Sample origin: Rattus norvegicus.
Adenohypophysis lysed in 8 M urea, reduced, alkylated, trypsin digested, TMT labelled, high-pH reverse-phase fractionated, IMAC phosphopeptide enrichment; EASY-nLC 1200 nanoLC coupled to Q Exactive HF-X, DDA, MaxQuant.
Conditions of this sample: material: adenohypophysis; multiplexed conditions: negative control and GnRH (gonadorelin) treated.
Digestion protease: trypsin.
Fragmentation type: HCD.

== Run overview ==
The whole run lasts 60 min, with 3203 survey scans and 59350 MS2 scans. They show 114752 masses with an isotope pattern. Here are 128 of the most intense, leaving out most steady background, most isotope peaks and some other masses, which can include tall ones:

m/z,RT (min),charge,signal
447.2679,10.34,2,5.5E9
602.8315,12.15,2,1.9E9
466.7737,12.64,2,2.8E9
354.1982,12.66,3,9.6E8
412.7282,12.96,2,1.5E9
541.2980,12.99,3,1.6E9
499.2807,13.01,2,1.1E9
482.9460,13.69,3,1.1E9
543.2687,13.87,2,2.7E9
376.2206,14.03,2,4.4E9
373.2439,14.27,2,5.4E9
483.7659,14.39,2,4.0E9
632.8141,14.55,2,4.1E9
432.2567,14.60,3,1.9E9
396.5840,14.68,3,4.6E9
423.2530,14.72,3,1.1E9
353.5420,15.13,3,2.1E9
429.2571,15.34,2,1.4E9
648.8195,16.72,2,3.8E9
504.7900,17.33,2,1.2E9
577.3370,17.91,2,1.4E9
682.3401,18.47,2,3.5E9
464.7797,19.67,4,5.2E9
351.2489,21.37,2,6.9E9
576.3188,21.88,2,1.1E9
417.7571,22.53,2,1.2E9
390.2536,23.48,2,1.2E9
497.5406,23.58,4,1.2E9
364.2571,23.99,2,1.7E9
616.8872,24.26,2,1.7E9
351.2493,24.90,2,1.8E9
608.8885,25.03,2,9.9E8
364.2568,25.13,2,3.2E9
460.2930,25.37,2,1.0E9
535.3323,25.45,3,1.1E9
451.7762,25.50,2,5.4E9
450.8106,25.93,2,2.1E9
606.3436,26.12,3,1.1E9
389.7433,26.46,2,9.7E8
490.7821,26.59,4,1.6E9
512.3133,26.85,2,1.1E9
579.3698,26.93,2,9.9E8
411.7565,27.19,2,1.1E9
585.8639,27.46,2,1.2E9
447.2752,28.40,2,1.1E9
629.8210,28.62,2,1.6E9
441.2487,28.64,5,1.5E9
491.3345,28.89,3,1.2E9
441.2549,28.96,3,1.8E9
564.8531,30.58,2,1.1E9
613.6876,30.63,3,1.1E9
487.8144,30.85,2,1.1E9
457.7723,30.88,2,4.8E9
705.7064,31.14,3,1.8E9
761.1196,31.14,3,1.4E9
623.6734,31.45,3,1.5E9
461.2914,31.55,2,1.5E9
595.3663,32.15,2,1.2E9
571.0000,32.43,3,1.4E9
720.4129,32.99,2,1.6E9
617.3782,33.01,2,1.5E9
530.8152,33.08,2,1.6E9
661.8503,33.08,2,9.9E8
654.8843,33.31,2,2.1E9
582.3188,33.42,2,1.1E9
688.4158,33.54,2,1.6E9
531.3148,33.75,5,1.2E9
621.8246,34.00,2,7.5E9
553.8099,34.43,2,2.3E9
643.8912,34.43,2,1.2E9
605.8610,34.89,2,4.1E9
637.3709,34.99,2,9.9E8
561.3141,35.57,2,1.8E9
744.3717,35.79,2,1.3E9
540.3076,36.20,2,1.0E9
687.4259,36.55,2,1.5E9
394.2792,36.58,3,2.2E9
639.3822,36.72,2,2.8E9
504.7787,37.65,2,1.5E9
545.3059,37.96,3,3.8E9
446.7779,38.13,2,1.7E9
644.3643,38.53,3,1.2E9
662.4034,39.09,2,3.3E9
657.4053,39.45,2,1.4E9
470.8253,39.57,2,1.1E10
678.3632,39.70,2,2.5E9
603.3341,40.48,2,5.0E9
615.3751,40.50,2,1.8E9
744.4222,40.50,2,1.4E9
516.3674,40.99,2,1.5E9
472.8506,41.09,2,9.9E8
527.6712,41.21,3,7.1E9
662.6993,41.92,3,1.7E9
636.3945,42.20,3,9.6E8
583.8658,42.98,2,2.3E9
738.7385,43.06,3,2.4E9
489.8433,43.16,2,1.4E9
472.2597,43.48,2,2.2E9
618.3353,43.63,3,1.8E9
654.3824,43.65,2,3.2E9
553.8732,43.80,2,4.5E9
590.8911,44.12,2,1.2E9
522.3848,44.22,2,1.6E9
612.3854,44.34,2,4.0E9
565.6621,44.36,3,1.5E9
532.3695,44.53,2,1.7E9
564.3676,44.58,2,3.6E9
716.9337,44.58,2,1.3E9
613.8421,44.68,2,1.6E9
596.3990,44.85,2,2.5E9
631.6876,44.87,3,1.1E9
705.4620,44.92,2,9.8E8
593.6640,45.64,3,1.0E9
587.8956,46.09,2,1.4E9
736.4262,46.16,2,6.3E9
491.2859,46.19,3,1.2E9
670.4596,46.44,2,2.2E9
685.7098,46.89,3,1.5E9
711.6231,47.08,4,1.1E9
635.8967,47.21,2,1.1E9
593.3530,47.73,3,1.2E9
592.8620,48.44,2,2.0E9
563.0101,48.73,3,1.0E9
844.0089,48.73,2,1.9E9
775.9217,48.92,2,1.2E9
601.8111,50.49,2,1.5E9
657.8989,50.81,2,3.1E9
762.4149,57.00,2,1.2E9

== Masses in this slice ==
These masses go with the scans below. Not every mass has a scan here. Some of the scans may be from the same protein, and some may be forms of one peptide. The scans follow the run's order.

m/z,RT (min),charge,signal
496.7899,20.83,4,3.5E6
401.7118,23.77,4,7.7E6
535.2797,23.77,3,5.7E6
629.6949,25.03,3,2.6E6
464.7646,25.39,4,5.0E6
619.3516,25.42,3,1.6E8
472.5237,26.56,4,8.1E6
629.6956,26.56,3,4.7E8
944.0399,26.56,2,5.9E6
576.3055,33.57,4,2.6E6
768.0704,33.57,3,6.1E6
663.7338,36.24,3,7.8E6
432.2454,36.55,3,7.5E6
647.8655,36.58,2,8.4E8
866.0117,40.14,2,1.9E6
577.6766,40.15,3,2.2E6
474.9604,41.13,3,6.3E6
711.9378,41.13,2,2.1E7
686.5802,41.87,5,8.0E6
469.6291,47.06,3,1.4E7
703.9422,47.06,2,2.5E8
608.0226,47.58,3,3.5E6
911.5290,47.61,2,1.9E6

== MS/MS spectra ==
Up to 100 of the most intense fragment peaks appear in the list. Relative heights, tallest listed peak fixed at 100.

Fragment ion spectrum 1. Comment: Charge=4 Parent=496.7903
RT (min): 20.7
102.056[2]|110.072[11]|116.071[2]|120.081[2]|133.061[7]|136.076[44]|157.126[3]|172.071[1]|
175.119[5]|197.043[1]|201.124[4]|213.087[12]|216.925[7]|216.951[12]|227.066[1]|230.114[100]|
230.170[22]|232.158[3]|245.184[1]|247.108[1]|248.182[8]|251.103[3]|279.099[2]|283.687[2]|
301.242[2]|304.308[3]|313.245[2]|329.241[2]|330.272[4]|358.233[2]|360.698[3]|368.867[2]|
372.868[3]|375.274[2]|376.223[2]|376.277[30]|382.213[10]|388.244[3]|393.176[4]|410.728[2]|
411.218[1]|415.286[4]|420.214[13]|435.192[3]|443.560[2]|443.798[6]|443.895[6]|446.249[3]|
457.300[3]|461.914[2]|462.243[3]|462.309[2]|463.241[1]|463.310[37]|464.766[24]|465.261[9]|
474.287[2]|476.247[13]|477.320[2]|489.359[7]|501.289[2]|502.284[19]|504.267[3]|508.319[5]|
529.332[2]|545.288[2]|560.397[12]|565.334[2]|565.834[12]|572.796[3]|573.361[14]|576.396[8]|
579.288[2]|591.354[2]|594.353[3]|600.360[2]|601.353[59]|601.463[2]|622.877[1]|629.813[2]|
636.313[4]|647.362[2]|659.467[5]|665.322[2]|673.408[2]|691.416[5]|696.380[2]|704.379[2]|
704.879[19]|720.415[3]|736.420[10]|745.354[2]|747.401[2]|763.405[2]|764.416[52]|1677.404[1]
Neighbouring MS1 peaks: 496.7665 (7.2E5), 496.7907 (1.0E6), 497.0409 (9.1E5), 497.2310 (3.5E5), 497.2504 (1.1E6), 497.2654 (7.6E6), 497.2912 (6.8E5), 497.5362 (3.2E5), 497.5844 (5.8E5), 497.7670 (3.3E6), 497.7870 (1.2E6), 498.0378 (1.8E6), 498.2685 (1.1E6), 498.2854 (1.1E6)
Proposed sequence: K[+229.1629]GNK[+229.1629]EDYDLSK[+229.1629] - likely or [+229.1629]-KGNK[+229.1629]EDYDLSK[+229.1629] - long shot
The fragments leave the site open.
Identified fragments for the first candidate: 376.277 [y1], 463.310 [y2], 232.158 [y2 2+], 576.396 [y3], 691.416 [y4], 415.286 [b2], 529.332 [b3], 443.798 [b4 2+], 508.319 [b5 2+], 565.834 [b6 2+], 647.362 [b7 2+], 704.879 [b8 2+], 673.408 [y4-H2O], 330.272 [a1], 601.353 [int(NK[+229.1629]E)], 102.056 [immonium E], 136.076 [immonium Y], 230.170 [tag ion]

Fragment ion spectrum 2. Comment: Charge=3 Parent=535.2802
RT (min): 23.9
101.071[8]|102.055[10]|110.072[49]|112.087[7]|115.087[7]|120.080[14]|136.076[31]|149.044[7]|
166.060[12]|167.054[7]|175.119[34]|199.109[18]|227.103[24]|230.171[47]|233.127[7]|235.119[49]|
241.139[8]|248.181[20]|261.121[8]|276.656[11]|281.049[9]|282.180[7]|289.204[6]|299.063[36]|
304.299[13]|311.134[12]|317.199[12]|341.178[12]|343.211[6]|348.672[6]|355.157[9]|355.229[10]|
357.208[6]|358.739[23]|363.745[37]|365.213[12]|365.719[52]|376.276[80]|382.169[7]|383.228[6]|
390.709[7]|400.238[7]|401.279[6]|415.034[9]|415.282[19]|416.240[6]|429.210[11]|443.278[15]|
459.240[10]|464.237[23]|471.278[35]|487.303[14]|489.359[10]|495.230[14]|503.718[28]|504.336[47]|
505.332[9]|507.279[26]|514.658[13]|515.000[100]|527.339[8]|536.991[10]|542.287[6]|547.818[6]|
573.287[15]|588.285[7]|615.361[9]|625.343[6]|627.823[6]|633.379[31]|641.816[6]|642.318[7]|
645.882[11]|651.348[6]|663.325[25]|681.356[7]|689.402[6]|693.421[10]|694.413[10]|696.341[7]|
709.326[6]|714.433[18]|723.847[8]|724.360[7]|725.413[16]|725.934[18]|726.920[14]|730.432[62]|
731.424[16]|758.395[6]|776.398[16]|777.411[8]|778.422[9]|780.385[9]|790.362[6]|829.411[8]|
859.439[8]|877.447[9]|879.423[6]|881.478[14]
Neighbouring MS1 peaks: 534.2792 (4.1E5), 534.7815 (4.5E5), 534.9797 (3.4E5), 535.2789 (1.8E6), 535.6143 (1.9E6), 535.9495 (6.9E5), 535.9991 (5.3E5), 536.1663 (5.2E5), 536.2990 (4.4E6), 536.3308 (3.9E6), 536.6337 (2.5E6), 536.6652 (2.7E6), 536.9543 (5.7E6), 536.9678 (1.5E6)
Proposed sequence: [+229.1629]-AIRDEAMEHFR - very likely
Identified fragments: 175.119 [y1], 459.240 [y3], 588.285 [y4], 790.362 [y6], 343.211 [b4 2+], 573.287 [b8 2+], 641.816 [b9 2+], 102.055 [immonium E], 110.072 [immonium H], 112.087 [immonium R-NH3], 120.080 [immonium F], 642.318 [b9 2+ 13C]

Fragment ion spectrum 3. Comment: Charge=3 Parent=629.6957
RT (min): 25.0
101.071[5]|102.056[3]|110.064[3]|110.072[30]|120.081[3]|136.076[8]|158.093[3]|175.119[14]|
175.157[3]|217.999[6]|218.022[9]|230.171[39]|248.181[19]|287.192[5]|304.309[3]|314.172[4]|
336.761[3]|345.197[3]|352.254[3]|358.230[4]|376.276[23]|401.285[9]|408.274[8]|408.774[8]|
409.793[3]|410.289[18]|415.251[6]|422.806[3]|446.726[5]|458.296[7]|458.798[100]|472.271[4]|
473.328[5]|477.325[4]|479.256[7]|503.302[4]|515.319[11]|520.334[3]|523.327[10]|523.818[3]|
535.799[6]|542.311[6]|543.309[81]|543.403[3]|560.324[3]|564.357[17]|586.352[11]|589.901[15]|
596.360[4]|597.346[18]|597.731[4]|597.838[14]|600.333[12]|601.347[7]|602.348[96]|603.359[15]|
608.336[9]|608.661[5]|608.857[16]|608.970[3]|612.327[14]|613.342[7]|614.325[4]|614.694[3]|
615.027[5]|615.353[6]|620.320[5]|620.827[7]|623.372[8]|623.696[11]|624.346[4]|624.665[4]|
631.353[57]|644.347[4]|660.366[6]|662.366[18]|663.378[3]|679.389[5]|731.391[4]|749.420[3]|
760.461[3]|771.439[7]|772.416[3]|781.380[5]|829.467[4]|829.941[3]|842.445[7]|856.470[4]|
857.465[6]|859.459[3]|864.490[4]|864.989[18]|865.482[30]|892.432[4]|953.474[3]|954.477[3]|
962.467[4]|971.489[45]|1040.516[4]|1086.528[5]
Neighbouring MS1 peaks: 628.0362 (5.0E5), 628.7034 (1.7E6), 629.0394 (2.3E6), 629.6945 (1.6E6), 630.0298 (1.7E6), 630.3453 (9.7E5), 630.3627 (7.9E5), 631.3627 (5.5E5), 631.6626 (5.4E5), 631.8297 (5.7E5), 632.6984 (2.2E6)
Proposed sequence: [+229.1629]-K[+229.1629]LTDEYDSTK[+229.1629] - near certain
Identified fragments: 376.276 [y1], 477.325 [y2], 564.357 [y3], 679.389 [y4], 842.445 [y5], 971.489 [y6], 1086.528 [y7], 401.285 [b3 2+], 458.798 [b4 2+], 662.366 [b7 2+], 953.474 [y6-H2O], 623.696 [p-H2O 3+], 102.056 [immonium E], 136.076 [immonium Y], 230.171 [tag ion], 954.477 [y6-H2O 13C]

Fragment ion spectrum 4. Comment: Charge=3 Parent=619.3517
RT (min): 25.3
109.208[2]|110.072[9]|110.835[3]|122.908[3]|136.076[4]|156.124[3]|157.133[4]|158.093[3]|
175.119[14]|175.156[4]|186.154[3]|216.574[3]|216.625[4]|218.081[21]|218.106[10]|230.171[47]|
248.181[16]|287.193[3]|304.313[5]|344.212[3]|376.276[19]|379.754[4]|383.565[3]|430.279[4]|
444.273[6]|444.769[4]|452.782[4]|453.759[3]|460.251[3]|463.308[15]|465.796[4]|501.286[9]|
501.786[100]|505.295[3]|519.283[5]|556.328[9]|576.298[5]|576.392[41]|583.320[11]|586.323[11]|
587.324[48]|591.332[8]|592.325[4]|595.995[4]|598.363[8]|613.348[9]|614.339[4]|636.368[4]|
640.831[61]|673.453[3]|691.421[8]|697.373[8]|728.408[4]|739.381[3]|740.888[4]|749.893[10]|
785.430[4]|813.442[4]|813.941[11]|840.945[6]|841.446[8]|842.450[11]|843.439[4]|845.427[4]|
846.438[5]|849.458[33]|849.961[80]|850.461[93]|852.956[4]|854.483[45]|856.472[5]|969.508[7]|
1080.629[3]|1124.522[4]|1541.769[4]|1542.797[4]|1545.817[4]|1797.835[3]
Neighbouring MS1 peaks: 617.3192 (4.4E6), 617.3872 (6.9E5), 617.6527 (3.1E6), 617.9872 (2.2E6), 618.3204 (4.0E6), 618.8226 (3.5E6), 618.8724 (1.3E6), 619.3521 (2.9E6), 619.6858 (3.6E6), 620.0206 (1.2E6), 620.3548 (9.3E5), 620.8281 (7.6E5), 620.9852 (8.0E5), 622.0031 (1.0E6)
Proposed sequence: [+229.1629]-GNK[+229.1629]EDYDLSK[+229.1629] - near certain
Identified fragments: 376.276 [y1], 463.308 [y2], 576.392 [y3], 691.421 [y4], 854.483 [y5], 969.508 [y6], 728.408 [y8 2+], 785.430 [y9 2+], 287.193 [b1], 379.754 [b3 2+], 444.273 [b4 2+], 501.786 [b5 2+], 583.320 [b6 2+], 640.831 [b7 2+], 697.373 [b8 2+], 740.888 [b9 2+], 613.348 [p-H2O 3+], 136.076 [immonium Y], 230.171 [tag ion]

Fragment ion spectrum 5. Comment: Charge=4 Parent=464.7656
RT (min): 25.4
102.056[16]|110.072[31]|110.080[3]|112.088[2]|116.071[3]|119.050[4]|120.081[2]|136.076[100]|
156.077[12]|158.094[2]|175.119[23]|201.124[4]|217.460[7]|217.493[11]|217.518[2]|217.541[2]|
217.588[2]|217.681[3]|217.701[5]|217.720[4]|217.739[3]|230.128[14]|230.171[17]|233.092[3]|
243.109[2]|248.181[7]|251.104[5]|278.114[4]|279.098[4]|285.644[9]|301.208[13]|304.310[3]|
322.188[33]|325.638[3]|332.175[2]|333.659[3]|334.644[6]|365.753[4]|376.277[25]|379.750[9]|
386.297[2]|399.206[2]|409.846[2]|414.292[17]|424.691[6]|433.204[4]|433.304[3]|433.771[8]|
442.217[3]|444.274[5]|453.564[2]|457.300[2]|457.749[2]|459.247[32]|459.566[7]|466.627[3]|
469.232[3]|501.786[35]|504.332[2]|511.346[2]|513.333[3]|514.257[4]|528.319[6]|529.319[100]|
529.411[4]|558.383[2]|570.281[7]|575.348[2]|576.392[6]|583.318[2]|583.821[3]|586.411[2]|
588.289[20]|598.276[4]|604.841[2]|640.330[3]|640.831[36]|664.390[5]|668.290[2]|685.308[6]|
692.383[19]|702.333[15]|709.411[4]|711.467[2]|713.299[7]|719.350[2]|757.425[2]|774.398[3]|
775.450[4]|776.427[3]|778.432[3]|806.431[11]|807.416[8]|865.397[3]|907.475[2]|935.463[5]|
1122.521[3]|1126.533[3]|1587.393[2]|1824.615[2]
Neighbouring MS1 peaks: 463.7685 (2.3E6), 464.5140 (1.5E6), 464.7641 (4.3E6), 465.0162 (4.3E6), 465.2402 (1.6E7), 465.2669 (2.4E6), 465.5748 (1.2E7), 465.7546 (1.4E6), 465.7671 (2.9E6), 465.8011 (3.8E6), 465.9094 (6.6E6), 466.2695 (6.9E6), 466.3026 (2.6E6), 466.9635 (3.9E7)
Same neutral mass as scan 4, at another charge and at about the same time. Shared peaks include that scan's b3 2+, b4 2+, b5 2+, b6 2+, b7 2+, y1 and y3.
Proposed sequence: [+229.1629]-GNK[+229.1629]EDYDLSK[+229.1629] - near certain
Identified fragments: 376.277 [y1], 576.392 [y3], 379.750 [b3 2+], 444.274 [b4 2+], 501.786 [b5 2+], 583.318 [b6 2+], 640.831 [b7 2+], 558.383 [y3-H2O], 776.427 [y9-H2O 2+], 102.056 [immonium E], 136.076 [immonium Y], 230.171 [tag ion], 583.821 [b6 2+ 13C]

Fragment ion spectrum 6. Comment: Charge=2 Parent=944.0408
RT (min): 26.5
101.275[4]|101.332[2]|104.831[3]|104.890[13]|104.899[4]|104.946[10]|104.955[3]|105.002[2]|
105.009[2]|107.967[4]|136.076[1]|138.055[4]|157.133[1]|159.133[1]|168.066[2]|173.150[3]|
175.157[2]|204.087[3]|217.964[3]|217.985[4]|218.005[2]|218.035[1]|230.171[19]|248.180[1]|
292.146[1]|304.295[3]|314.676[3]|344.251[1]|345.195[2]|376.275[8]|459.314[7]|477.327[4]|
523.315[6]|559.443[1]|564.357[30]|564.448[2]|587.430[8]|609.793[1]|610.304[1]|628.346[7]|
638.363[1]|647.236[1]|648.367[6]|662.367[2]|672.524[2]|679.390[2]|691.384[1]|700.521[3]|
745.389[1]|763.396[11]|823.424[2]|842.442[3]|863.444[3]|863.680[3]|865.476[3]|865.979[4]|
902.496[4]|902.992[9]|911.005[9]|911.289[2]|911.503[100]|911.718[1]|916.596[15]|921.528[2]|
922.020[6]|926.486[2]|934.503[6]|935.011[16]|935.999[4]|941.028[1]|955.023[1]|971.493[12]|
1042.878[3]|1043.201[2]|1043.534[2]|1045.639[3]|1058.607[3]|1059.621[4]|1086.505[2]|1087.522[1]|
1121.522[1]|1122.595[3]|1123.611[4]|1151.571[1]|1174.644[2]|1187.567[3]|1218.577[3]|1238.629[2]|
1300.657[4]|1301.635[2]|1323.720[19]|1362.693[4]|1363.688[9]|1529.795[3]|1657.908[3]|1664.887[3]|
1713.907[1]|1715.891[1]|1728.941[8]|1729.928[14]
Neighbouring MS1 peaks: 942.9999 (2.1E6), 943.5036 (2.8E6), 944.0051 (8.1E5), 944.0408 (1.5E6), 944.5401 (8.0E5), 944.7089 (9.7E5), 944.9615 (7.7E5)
Same neutral mass as scan 3, at another charge, but 2 min later. Recurring here: scan 3's b7 2+, y1, y2, y3, y4, y5, y6 and y7.
Proposed sequence: [+229.1629]-K[+229.1629]LTDEYDSTK[+229.1629] - near certain
Identified fragments: 376.275 [y1], 477.327 [y2], 564.357 [y3], 679.390 [y4], 842.442 [y5], 971.493 [y6], 1086.505 [y7], 1187.567 [y8], 1300.657 [y9], 587.430 [b1], 700.521 [b2], 916.596 [b4], 1045.639 [b5], 523.315 [b5 2+], 1323.720 [b7], 662.367 [b7 2+], 459.314 [y2-H2O], 559.443 [a1], 672.524 [a2], 136.076 [immonium Y], 230.171 [tag ion]

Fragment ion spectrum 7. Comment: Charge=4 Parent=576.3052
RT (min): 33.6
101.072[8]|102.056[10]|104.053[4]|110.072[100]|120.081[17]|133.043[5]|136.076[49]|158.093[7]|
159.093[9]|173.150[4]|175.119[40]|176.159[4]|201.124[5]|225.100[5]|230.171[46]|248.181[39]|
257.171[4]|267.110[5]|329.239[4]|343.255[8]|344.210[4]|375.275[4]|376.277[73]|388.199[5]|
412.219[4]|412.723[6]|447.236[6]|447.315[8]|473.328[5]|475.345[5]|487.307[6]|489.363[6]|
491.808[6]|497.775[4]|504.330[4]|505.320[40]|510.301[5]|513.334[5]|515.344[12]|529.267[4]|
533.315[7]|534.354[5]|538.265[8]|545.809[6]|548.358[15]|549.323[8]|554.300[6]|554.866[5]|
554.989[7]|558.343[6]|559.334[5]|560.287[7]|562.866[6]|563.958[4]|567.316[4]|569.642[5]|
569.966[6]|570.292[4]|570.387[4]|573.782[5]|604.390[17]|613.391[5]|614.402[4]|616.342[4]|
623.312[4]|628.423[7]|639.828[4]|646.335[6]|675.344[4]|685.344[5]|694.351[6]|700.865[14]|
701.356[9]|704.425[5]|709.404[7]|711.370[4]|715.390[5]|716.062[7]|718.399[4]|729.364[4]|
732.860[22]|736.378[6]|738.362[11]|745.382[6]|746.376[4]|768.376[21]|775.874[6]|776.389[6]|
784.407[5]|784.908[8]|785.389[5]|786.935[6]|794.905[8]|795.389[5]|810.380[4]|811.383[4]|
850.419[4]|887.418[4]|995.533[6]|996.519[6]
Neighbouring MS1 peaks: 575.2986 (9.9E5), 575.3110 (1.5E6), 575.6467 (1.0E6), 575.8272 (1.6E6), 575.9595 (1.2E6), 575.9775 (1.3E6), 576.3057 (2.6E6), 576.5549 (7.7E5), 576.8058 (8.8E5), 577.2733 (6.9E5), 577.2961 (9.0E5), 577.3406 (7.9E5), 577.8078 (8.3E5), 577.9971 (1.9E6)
Proposed sequence: [+229.1629]-M[+15.9949]RDFINQQADAYVEK[+229.1629] - near certain
Identified fragments: 376.277 [y1], 505.320 [y2], 604.390 [y3], 533.315 [b2], 795.389 [b4], 639.828 [b8 2+], 675.344 [b9 2+], 732.860 [b10 2+], 768.376 [b11 2+], 487.307 [y2-H2O], 745.382 [y11-H2O 2+], 101.072 [immonium Q], 102.056 [immonium E], 104.053 [immonium M], 120.081 [immonium F], 136.076 [immonium Y], 230.171 [tag ion]

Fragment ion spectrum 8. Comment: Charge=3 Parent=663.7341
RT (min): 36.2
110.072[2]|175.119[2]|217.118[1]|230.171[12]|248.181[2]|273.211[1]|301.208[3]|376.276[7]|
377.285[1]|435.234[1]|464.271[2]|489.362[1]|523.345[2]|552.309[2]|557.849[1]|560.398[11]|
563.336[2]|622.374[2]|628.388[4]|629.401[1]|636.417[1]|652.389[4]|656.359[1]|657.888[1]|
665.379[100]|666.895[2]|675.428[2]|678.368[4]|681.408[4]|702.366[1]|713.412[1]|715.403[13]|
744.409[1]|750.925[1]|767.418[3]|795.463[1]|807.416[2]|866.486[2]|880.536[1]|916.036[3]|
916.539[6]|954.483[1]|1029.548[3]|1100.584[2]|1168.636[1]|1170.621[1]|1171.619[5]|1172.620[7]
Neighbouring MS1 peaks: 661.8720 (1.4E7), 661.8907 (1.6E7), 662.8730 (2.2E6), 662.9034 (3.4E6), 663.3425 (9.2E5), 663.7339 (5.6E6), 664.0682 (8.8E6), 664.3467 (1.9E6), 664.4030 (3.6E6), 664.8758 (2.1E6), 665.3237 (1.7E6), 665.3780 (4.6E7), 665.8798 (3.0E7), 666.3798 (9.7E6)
Proposed sequence: [+229.1629]-GILDK[+229.1629]EEAN[+0.9840]AIK[+229.1629] - near certain
Identified fragments: 376.276 [y1], 489.362 [y2], 560.398 [y3], 675.428 [y4], 681.408 [y8 2+], 795.463 [y10 2+], 628.388 [b4], 557.849 [b6 2+], 622.374 [b7 2+], 657.888 [b8 2+], 715.403 [b9 2+], 750.925 [b10 2+], 230.171 [tag ion]

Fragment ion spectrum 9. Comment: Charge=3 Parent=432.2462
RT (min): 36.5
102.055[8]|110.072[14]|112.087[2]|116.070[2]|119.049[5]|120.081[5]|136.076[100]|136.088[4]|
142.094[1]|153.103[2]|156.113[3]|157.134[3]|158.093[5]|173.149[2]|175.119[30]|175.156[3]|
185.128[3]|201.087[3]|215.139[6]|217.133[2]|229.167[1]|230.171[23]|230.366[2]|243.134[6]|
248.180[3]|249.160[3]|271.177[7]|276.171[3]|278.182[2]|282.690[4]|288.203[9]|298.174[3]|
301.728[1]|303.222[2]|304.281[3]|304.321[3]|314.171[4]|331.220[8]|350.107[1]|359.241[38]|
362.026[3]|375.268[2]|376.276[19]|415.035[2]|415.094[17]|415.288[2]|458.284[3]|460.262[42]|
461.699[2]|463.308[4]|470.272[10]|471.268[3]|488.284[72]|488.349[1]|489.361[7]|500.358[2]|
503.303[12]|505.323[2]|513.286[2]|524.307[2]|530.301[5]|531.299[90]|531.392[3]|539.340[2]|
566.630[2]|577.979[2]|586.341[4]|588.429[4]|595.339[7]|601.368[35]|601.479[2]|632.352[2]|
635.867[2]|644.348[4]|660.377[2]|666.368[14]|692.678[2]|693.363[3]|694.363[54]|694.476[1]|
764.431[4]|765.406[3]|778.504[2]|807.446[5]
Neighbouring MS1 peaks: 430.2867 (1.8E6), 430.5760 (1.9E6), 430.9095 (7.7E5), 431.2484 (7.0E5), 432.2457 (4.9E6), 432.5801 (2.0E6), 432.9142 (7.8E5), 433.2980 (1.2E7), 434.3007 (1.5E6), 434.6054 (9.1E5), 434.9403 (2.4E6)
Proposed sequence: [+229.1629]-TEAYLEAIR - near certain
Identified fragments: 175.119 [y1], 288.203 [y2], 359.241 [y3], 488.284 [y4], 601.368 [y5], 764.431 [y6], 331.220 [b1], 460.262 [b2], 531.299 [b3], 694.363 [b4], 807.446 [b5], 158.093 [y1-NH3], 271.177 [y2-NH3], 470.272 [y4-H2O], 513.286 [b3-H2O], 303.222 [a1], 503.303 [a3], 666.368 [a4], 157.134 [int(AI-CO)], 185.128 [int(AI)], 201.087 [int(EA)], 215.139 [int(LE-CO)], 243.134 [int(LE)], 314.171 [int(LEA)], 102.055 [immonium E], 112.087 [immonium R-NH3], 136.076 [immonium Y], 230.171 [tag ion]

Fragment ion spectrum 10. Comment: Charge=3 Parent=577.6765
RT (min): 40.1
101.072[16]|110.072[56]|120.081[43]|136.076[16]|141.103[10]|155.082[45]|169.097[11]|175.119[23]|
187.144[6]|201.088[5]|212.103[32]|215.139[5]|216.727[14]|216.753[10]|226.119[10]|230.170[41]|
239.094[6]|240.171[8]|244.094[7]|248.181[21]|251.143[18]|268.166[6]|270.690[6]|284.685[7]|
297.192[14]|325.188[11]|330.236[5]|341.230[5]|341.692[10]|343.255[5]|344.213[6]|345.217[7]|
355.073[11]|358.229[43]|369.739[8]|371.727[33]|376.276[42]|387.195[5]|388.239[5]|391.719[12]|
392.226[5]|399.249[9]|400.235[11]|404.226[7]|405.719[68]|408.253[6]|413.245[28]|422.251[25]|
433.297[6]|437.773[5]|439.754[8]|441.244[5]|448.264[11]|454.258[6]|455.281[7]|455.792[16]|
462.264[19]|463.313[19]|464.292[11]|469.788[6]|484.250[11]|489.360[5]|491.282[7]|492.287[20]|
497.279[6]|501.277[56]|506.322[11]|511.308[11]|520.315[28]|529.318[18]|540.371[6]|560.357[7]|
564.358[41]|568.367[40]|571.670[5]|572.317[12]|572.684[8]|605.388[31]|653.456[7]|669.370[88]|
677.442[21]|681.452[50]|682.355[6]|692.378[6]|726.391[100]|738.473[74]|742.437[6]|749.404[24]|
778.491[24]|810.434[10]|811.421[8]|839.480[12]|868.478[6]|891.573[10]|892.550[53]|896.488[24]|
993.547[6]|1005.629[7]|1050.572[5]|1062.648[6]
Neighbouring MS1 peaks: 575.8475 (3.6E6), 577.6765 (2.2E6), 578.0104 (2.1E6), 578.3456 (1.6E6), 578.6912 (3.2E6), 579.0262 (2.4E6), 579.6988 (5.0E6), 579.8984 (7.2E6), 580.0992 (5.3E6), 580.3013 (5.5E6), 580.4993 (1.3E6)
Proposed sequence: [+229.1629]-QPLLGPGLGPAPGATR - near certain
Identified fragments: 175.119 [y1], 404.226 [y4], 501.277 [y5], 251.143 [y5 2+], 572.317 [y6], 669.370 [y7], 726.391 [y8], 839.480 [y9], 896.488 [y10], 993.547 [y11], 497.279 [y11 2+], 1050.572 [y12], 358.229 [b1], 455.281 [b2], 568.367 [b3], 681.452 [b4], 738.473 [b5], 892.550 [b7], 1005.629 [b8], 1062.648 [b9], 484.250 [y5-NH3], 330.236 [a1], 540.371 [a3], 653.456 [a4], 571.670 [p-H2O 3+], 212.103 [int(GPG)], 226.119 [int(GPA)], 268.166 [int(LGP)], 325.188 [int(LGPG)], 101.072 [immonium Q], 230.170 [tag ion]

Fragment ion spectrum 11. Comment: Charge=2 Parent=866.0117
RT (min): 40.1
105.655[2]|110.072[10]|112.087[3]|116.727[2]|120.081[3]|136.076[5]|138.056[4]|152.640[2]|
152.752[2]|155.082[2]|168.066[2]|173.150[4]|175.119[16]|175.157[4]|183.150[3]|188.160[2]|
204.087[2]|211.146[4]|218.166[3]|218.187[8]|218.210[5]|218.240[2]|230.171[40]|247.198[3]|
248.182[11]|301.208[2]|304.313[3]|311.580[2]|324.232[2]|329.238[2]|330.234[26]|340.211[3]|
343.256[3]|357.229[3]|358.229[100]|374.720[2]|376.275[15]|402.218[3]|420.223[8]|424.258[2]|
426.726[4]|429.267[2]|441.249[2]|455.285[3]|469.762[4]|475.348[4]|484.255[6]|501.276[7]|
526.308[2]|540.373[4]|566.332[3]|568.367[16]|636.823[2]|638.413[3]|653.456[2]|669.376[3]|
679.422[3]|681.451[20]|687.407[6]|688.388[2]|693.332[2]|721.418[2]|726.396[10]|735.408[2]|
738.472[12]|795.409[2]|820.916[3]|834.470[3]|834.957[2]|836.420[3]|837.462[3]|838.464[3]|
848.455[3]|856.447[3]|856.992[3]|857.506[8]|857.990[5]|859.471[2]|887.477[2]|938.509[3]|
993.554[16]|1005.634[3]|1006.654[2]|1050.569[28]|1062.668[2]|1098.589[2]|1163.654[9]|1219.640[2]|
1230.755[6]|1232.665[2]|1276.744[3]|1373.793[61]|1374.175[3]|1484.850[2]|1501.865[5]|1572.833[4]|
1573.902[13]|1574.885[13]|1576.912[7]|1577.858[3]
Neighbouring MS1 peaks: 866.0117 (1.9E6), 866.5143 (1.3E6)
Same neutral mass as scan 10, in a different charge state and at about the same time. Recurring here: that scan's b8, b9, y1, y5, y7, y8, y11 and y12.
Proposed sequence: [+229.1629]-QPLLGPGLGPAPGATR - near certain
Identified fragments: 175.119 [y1], 501.276 [y5], 669.376 [y7], 726.396 [y8], 993.554 [y11], 1050.569 [y12], 1163.654 [y13], 1276.744 [y14], 1373.793 [y15], 687.407 [y15 2+], 358.229 [b1], 455.285 [b2], 568.367 [b3], 681.451 [b4], 738.472 [b5], 1005.634 [b8], 1062.668 [b9], 1230.755 [b11], 484.255 [y5-NH3], 330.234 [a1], 540.373 [a3], 653.456 [a4], 856.992 [p-H2O 2+], 857.506 [p-NH3 2+], 155.082 [int(GP)], 183.150 [int(PL-CO)], 211.146 [int(PL)], 112.087 [immonium R-NH3], 230.171 [tag ion]

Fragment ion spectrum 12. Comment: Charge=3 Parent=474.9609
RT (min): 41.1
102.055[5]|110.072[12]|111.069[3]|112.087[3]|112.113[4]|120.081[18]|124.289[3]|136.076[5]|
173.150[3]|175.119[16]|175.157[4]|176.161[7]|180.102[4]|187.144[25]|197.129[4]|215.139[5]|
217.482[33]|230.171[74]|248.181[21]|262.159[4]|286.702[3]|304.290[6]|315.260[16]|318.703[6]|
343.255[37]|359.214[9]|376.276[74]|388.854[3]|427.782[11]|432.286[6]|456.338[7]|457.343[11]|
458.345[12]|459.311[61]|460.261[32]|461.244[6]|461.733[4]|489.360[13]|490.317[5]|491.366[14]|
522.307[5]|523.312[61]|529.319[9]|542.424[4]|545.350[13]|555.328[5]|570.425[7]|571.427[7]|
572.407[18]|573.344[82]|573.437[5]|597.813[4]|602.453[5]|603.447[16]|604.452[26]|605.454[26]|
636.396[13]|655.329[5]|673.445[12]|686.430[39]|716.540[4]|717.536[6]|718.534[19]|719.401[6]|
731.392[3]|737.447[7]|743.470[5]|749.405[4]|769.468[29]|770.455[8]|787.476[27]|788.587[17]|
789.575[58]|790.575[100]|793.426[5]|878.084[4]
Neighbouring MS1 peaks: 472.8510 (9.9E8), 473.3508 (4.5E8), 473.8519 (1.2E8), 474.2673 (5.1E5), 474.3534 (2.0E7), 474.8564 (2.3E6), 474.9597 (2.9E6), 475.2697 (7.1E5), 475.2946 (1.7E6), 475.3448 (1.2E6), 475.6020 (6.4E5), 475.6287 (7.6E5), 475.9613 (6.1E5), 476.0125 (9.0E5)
Proposed sequence: [+229.1629]-ETLITIM[+15.9949]K[+229.1629] - near certain
Identified fragments: 376.276 [y1], 523.312 [y2], 262.159 [y2 2+], 636.396 [y3], 318.703 [y3 2+], 737.447 [y4], 359.214 [b1], 460.261 [b2], 573.344 [b3], 686.430 [b4], 787.476 [b5], 459.311 [y2-CH4SO], 286.702 [y3-CH4SO 2+], 673.445 [y4-CH4SO], 555.328 [b3-H2O], 769.468 [b5-H2O], 545.350 [a3], 102.055 [immonium E], 230.171 [tag ion]

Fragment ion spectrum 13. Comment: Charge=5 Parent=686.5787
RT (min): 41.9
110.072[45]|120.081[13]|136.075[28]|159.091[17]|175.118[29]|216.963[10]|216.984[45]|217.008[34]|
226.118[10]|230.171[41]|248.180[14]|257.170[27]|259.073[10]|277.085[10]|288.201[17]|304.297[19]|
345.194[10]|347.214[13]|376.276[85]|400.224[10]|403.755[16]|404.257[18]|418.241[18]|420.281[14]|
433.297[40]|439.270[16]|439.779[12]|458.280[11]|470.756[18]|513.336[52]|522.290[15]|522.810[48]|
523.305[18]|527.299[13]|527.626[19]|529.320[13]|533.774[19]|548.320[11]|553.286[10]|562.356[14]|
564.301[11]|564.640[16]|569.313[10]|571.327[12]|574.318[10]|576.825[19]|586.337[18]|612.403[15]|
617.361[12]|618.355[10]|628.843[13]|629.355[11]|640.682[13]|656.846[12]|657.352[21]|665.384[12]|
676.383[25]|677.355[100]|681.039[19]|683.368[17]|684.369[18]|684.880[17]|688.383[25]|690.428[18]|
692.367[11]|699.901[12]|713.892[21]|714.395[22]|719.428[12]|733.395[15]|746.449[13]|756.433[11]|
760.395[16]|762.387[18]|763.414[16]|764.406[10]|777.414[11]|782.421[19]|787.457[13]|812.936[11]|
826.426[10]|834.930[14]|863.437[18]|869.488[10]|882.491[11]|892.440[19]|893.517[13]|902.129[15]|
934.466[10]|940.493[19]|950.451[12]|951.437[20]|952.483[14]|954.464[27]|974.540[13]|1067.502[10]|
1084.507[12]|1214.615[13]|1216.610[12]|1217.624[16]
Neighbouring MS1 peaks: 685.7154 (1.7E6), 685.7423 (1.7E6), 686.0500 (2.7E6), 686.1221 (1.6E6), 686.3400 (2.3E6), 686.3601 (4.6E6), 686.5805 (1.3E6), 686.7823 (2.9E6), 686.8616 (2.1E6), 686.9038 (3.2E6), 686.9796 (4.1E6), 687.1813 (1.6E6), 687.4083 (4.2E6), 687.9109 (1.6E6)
Proposed sequence: [+229.1629]-K[+229.1629]VQDDPDGLHQLDGTPLTAEDIVHK[+229.1629] - near certain
Identified fragments: 376.276 [y1], 513.336 [y2], 257.170 [y2 2+], 612.403 [y3], 676.383 [y10 2+], 812.936 [y13 2+], 869.488 [y14 2+], 522.810 [b5 2+], 571.327 [b6 2+], 628.843 [b7 2+], 657.352 [b8 2+], 713.892 [b9 2+], 782.421 [b10 2+], 564.640 [b11 3+], 640.682 [b13 3+], 763.414 [b17 3+], 902.129 [b21 3+], 110.072 [immonium H], 230.171 [tag ion], 714.395 [b9 2+ 13C]

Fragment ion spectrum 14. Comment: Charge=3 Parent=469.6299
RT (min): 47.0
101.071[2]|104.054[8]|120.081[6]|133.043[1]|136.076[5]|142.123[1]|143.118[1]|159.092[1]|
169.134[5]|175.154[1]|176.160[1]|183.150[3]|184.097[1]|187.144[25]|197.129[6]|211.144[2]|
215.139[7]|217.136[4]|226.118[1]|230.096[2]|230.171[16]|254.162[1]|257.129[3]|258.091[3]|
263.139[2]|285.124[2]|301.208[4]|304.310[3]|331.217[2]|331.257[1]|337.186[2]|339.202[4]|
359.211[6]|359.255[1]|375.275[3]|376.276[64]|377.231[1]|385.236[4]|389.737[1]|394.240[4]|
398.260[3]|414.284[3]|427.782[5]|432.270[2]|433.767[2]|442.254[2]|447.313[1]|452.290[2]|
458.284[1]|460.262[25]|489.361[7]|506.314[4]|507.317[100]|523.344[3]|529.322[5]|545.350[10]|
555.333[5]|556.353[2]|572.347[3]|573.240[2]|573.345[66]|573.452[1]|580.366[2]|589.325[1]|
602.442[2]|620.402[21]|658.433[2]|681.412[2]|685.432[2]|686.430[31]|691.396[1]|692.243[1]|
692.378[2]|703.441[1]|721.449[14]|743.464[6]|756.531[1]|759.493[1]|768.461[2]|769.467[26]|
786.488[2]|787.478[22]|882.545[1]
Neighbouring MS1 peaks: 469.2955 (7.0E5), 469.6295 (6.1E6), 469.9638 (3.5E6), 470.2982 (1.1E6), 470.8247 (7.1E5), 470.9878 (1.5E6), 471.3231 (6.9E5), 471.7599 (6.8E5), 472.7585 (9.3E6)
Against scan 12, the neutral mass is about 15.99 Da lighter. The peaks in common include scan 12's b1, b2, b3, b4, b5 and y1. Shifted by that mass, divided by the ion's charge: that scan's y2 to 507.317, y2 2+ to 254.162, y3 to 620.402, y4 to 721.449.
Proposed sequence: [+229.1629]-ETLITIMK[+229.1629] - near certain
Identified fragments: 376.276 [y1], 507.317 [y2], 254.162 [y2 2+], 620.402 [y3], 721.449 [y4], 359.211 [b1], 460.262 [b2], 573.345 [b3], 686.430 [b4], 787.478 [b5], 703.441 [y4-H2O], 442.254 [b2-H2O], 555.333 [b3-H2O], 769.467 [b5-H2O], 882.545 [b6-H2O], 331.217 [a1], 432.270 [a2], 545.350 [a3], 658.433 [a4], 187.144 [int(TL-CO)], 197.129 [int(TL-H2O)], 215.139 [int(TL)], 104.054 [immonium M], 230.171 [tag ion]

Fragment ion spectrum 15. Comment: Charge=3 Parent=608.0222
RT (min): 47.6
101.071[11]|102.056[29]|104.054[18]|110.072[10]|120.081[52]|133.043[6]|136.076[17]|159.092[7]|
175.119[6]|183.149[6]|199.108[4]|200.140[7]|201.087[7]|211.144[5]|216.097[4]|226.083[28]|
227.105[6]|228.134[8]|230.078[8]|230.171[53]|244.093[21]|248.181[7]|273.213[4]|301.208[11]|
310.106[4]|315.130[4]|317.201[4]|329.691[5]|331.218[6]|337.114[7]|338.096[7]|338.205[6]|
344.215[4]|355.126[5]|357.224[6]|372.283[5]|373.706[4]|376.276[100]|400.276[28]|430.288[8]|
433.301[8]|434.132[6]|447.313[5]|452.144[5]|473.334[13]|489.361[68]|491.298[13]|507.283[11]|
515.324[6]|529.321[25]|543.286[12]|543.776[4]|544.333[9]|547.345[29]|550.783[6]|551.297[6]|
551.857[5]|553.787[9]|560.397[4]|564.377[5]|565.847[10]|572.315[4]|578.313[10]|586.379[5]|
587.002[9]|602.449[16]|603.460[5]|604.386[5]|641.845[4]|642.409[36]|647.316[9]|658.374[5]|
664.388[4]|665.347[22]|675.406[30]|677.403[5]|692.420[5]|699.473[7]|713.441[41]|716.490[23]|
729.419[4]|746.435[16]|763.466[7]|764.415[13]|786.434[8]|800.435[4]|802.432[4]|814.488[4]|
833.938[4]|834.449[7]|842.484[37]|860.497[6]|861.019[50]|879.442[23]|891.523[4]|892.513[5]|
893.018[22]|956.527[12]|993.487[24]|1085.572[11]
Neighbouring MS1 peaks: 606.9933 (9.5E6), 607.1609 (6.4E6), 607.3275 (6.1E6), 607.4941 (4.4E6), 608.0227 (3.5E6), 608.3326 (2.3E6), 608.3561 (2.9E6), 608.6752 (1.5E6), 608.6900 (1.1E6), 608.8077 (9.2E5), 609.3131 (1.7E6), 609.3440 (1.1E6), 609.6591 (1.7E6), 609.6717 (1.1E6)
Proposed sequence: [+229.1629]-NFSSVDNLNLLK[+229.1629] - near certain
Identified fragments: 376.276 [y1], 489.361 [y2], 602.449 [y3], 716.490 [y4], 344.215 [b1], 578.313 [b3], 665.347 [b4], 764.415 [b5], 879.442 [b6], 993.487 [b7], 120.081 [immonium F], 230.171 [tag ion]

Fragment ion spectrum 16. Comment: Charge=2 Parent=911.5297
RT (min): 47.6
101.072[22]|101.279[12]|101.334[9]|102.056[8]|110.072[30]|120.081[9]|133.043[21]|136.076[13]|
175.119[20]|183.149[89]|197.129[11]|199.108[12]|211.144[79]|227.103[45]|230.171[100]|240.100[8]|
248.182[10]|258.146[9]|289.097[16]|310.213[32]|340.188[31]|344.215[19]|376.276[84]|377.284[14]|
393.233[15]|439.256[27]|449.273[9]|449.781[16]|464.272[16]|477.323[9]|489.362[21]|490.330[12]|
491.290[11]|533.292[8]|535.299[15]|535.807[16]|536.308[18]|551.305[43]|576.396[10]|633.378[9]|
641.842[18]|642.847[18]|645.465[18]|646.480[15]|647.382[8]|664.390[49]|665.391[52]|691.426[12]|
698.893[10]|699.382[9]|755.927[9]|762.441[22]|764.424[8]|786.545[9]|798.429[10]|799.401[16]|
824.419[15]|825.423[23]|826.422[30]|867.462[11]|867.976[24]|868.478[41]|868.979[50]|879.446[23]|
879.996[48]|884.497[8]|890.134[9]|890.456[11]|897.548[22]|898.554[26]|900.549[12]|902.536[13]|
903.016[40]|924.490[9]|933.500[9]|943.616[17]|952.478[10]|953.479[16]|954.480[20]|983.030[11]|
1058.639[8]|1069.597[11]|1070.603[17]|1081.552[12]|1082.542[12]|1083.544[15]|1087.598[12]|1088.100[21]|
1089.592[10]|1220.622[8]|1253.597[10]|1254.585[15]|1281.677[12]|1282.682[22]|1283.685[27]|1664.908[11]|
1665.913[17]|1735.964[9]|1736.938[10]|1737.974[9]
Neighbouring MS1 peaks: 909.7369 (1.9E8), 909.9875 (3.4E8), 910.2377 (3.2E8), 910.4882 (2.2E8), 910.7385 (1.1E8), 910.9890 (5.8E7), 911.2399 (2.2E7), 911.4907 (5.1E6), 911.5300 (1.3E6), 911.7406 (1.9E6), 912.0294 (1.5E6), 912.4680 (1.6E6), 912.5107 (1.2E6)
The same neutral mass as scan 15, at another charge and at about the same time. Shared peaks include that scan's b1, b5, b6, y1 and y2.
Proposed sequence: [+229.1629]-NFSSVDNLNLLK[+229.1629] - very likely
Identified fragments: 376.276 [y1], 489.362 [y2], 943.616 [y6], 1058.639 [y7], 344.215 [b1], 491.290 [b2], 764.424 [b5], 879.446 [b6], 1220.622 [b9], 902.536 [p-H2O 2+], 903.016 [p-NH3 2+], 120.081 [immonium F], 230.171 [tag ion]

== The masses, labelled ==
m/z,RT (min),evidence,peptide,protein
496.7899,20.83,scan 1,K[+229.1629]GNK[+229.1629]EDYDLSK[+229.1629] (site uncertain),Scg3
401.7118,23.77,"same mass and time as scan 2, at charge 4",[+229.1629]-AIRDEAMEHFR,Ndufaf1
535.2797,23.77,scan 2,[+229.1629]-AIRDEAMEHFR,Ndufaf1
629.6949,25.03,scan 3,[+229.1629]-K[+229.1629]LTDEYDSTK[+229.1629],Scg3
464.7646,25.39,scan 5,[+229.1629]-GNK[+229.1629]EDYDLSK[+229.1629],Scg3
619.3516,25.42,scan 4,[+229.1629]-GNK[+229.1629]EDYDLSK[+229.1629],Scg3
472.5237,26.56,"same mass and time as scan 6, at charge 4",[+229.1629]-K[+229.1629]LTDEYDSTK[+229.1629],Scg3
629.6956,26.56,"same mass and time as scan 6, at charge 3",[+229.1629]-K[+229.1629]LTDEYDSTK[+229.1629],Scg3
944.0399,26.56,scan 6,[+229.1629]-K[+229.1629]LTDEYDSTK[+229.1629],Scg3
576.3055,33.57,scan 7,[+229.1629]-M[+15.9949]RDFINQQADAYVEK[+229.1629],Scg3
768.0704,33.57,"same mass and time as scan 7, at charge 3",[+229.1629]-M[+15.9949]RDFINQQADAYVEK[+229.1629],Scg3
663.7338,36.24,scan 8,[+229.1629]-GILDK[+229.1629]EEAN[+0.9840]AIK[+229.1629],Scg3
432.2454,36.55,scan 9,[+229.1629]-TEAYLEAIR,Scg3
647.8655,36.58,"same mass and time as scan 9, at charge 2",[+229.1629]-TEAYLEAIR,Scg3
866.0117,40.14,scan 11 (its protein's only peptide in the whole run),[+229.1629]-QPLLGPGLGPAPGATR,Slc49a4 (rests on one peptide)
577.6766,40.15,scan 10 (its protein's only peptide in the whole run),[+229.1629]-QPLLGPGLGPAPGATR,Slc49a4 (rests on one peptide)
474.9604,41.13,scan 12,[+229.1629]-ETLITIM[+15.9949]K[+229.1629],Scg3
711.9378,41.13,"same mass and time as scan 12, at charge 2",[+229.1629]-ETLITIM[+15.9949]K[+229.1629],Scg3
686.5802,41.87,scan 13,[+229.1629]-K[+229.1629]VQDDPDGLHQLDGTPLTAEDIVHK[+229.1629],Scg3
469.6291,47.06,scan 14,[+229.1629]-ETLITIMK[+229.1629],Scg3
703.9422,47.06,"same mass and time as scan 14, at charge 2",[+229.1629]-ETLITIMK[+229.1629],Scg3
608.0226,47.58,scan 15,[+229.1629]-NFSSVDNLNLLK[+229.1629],Scg3
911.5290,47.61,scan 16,[+229.1629]-NFSSVDNLNLLK[+229.1629],Scg3

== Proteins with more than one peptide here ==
- Scans 1, 3, 4, 5, 6, 7, 8, 9, 12, 13, 14, 15 and 16: 9 peptides of Secretogranin-3 (Scg3, P47868). These scans cover residues 71-82, 118-127, 133-157, 300-307, 408-416 and 428-465 of its 471 residues.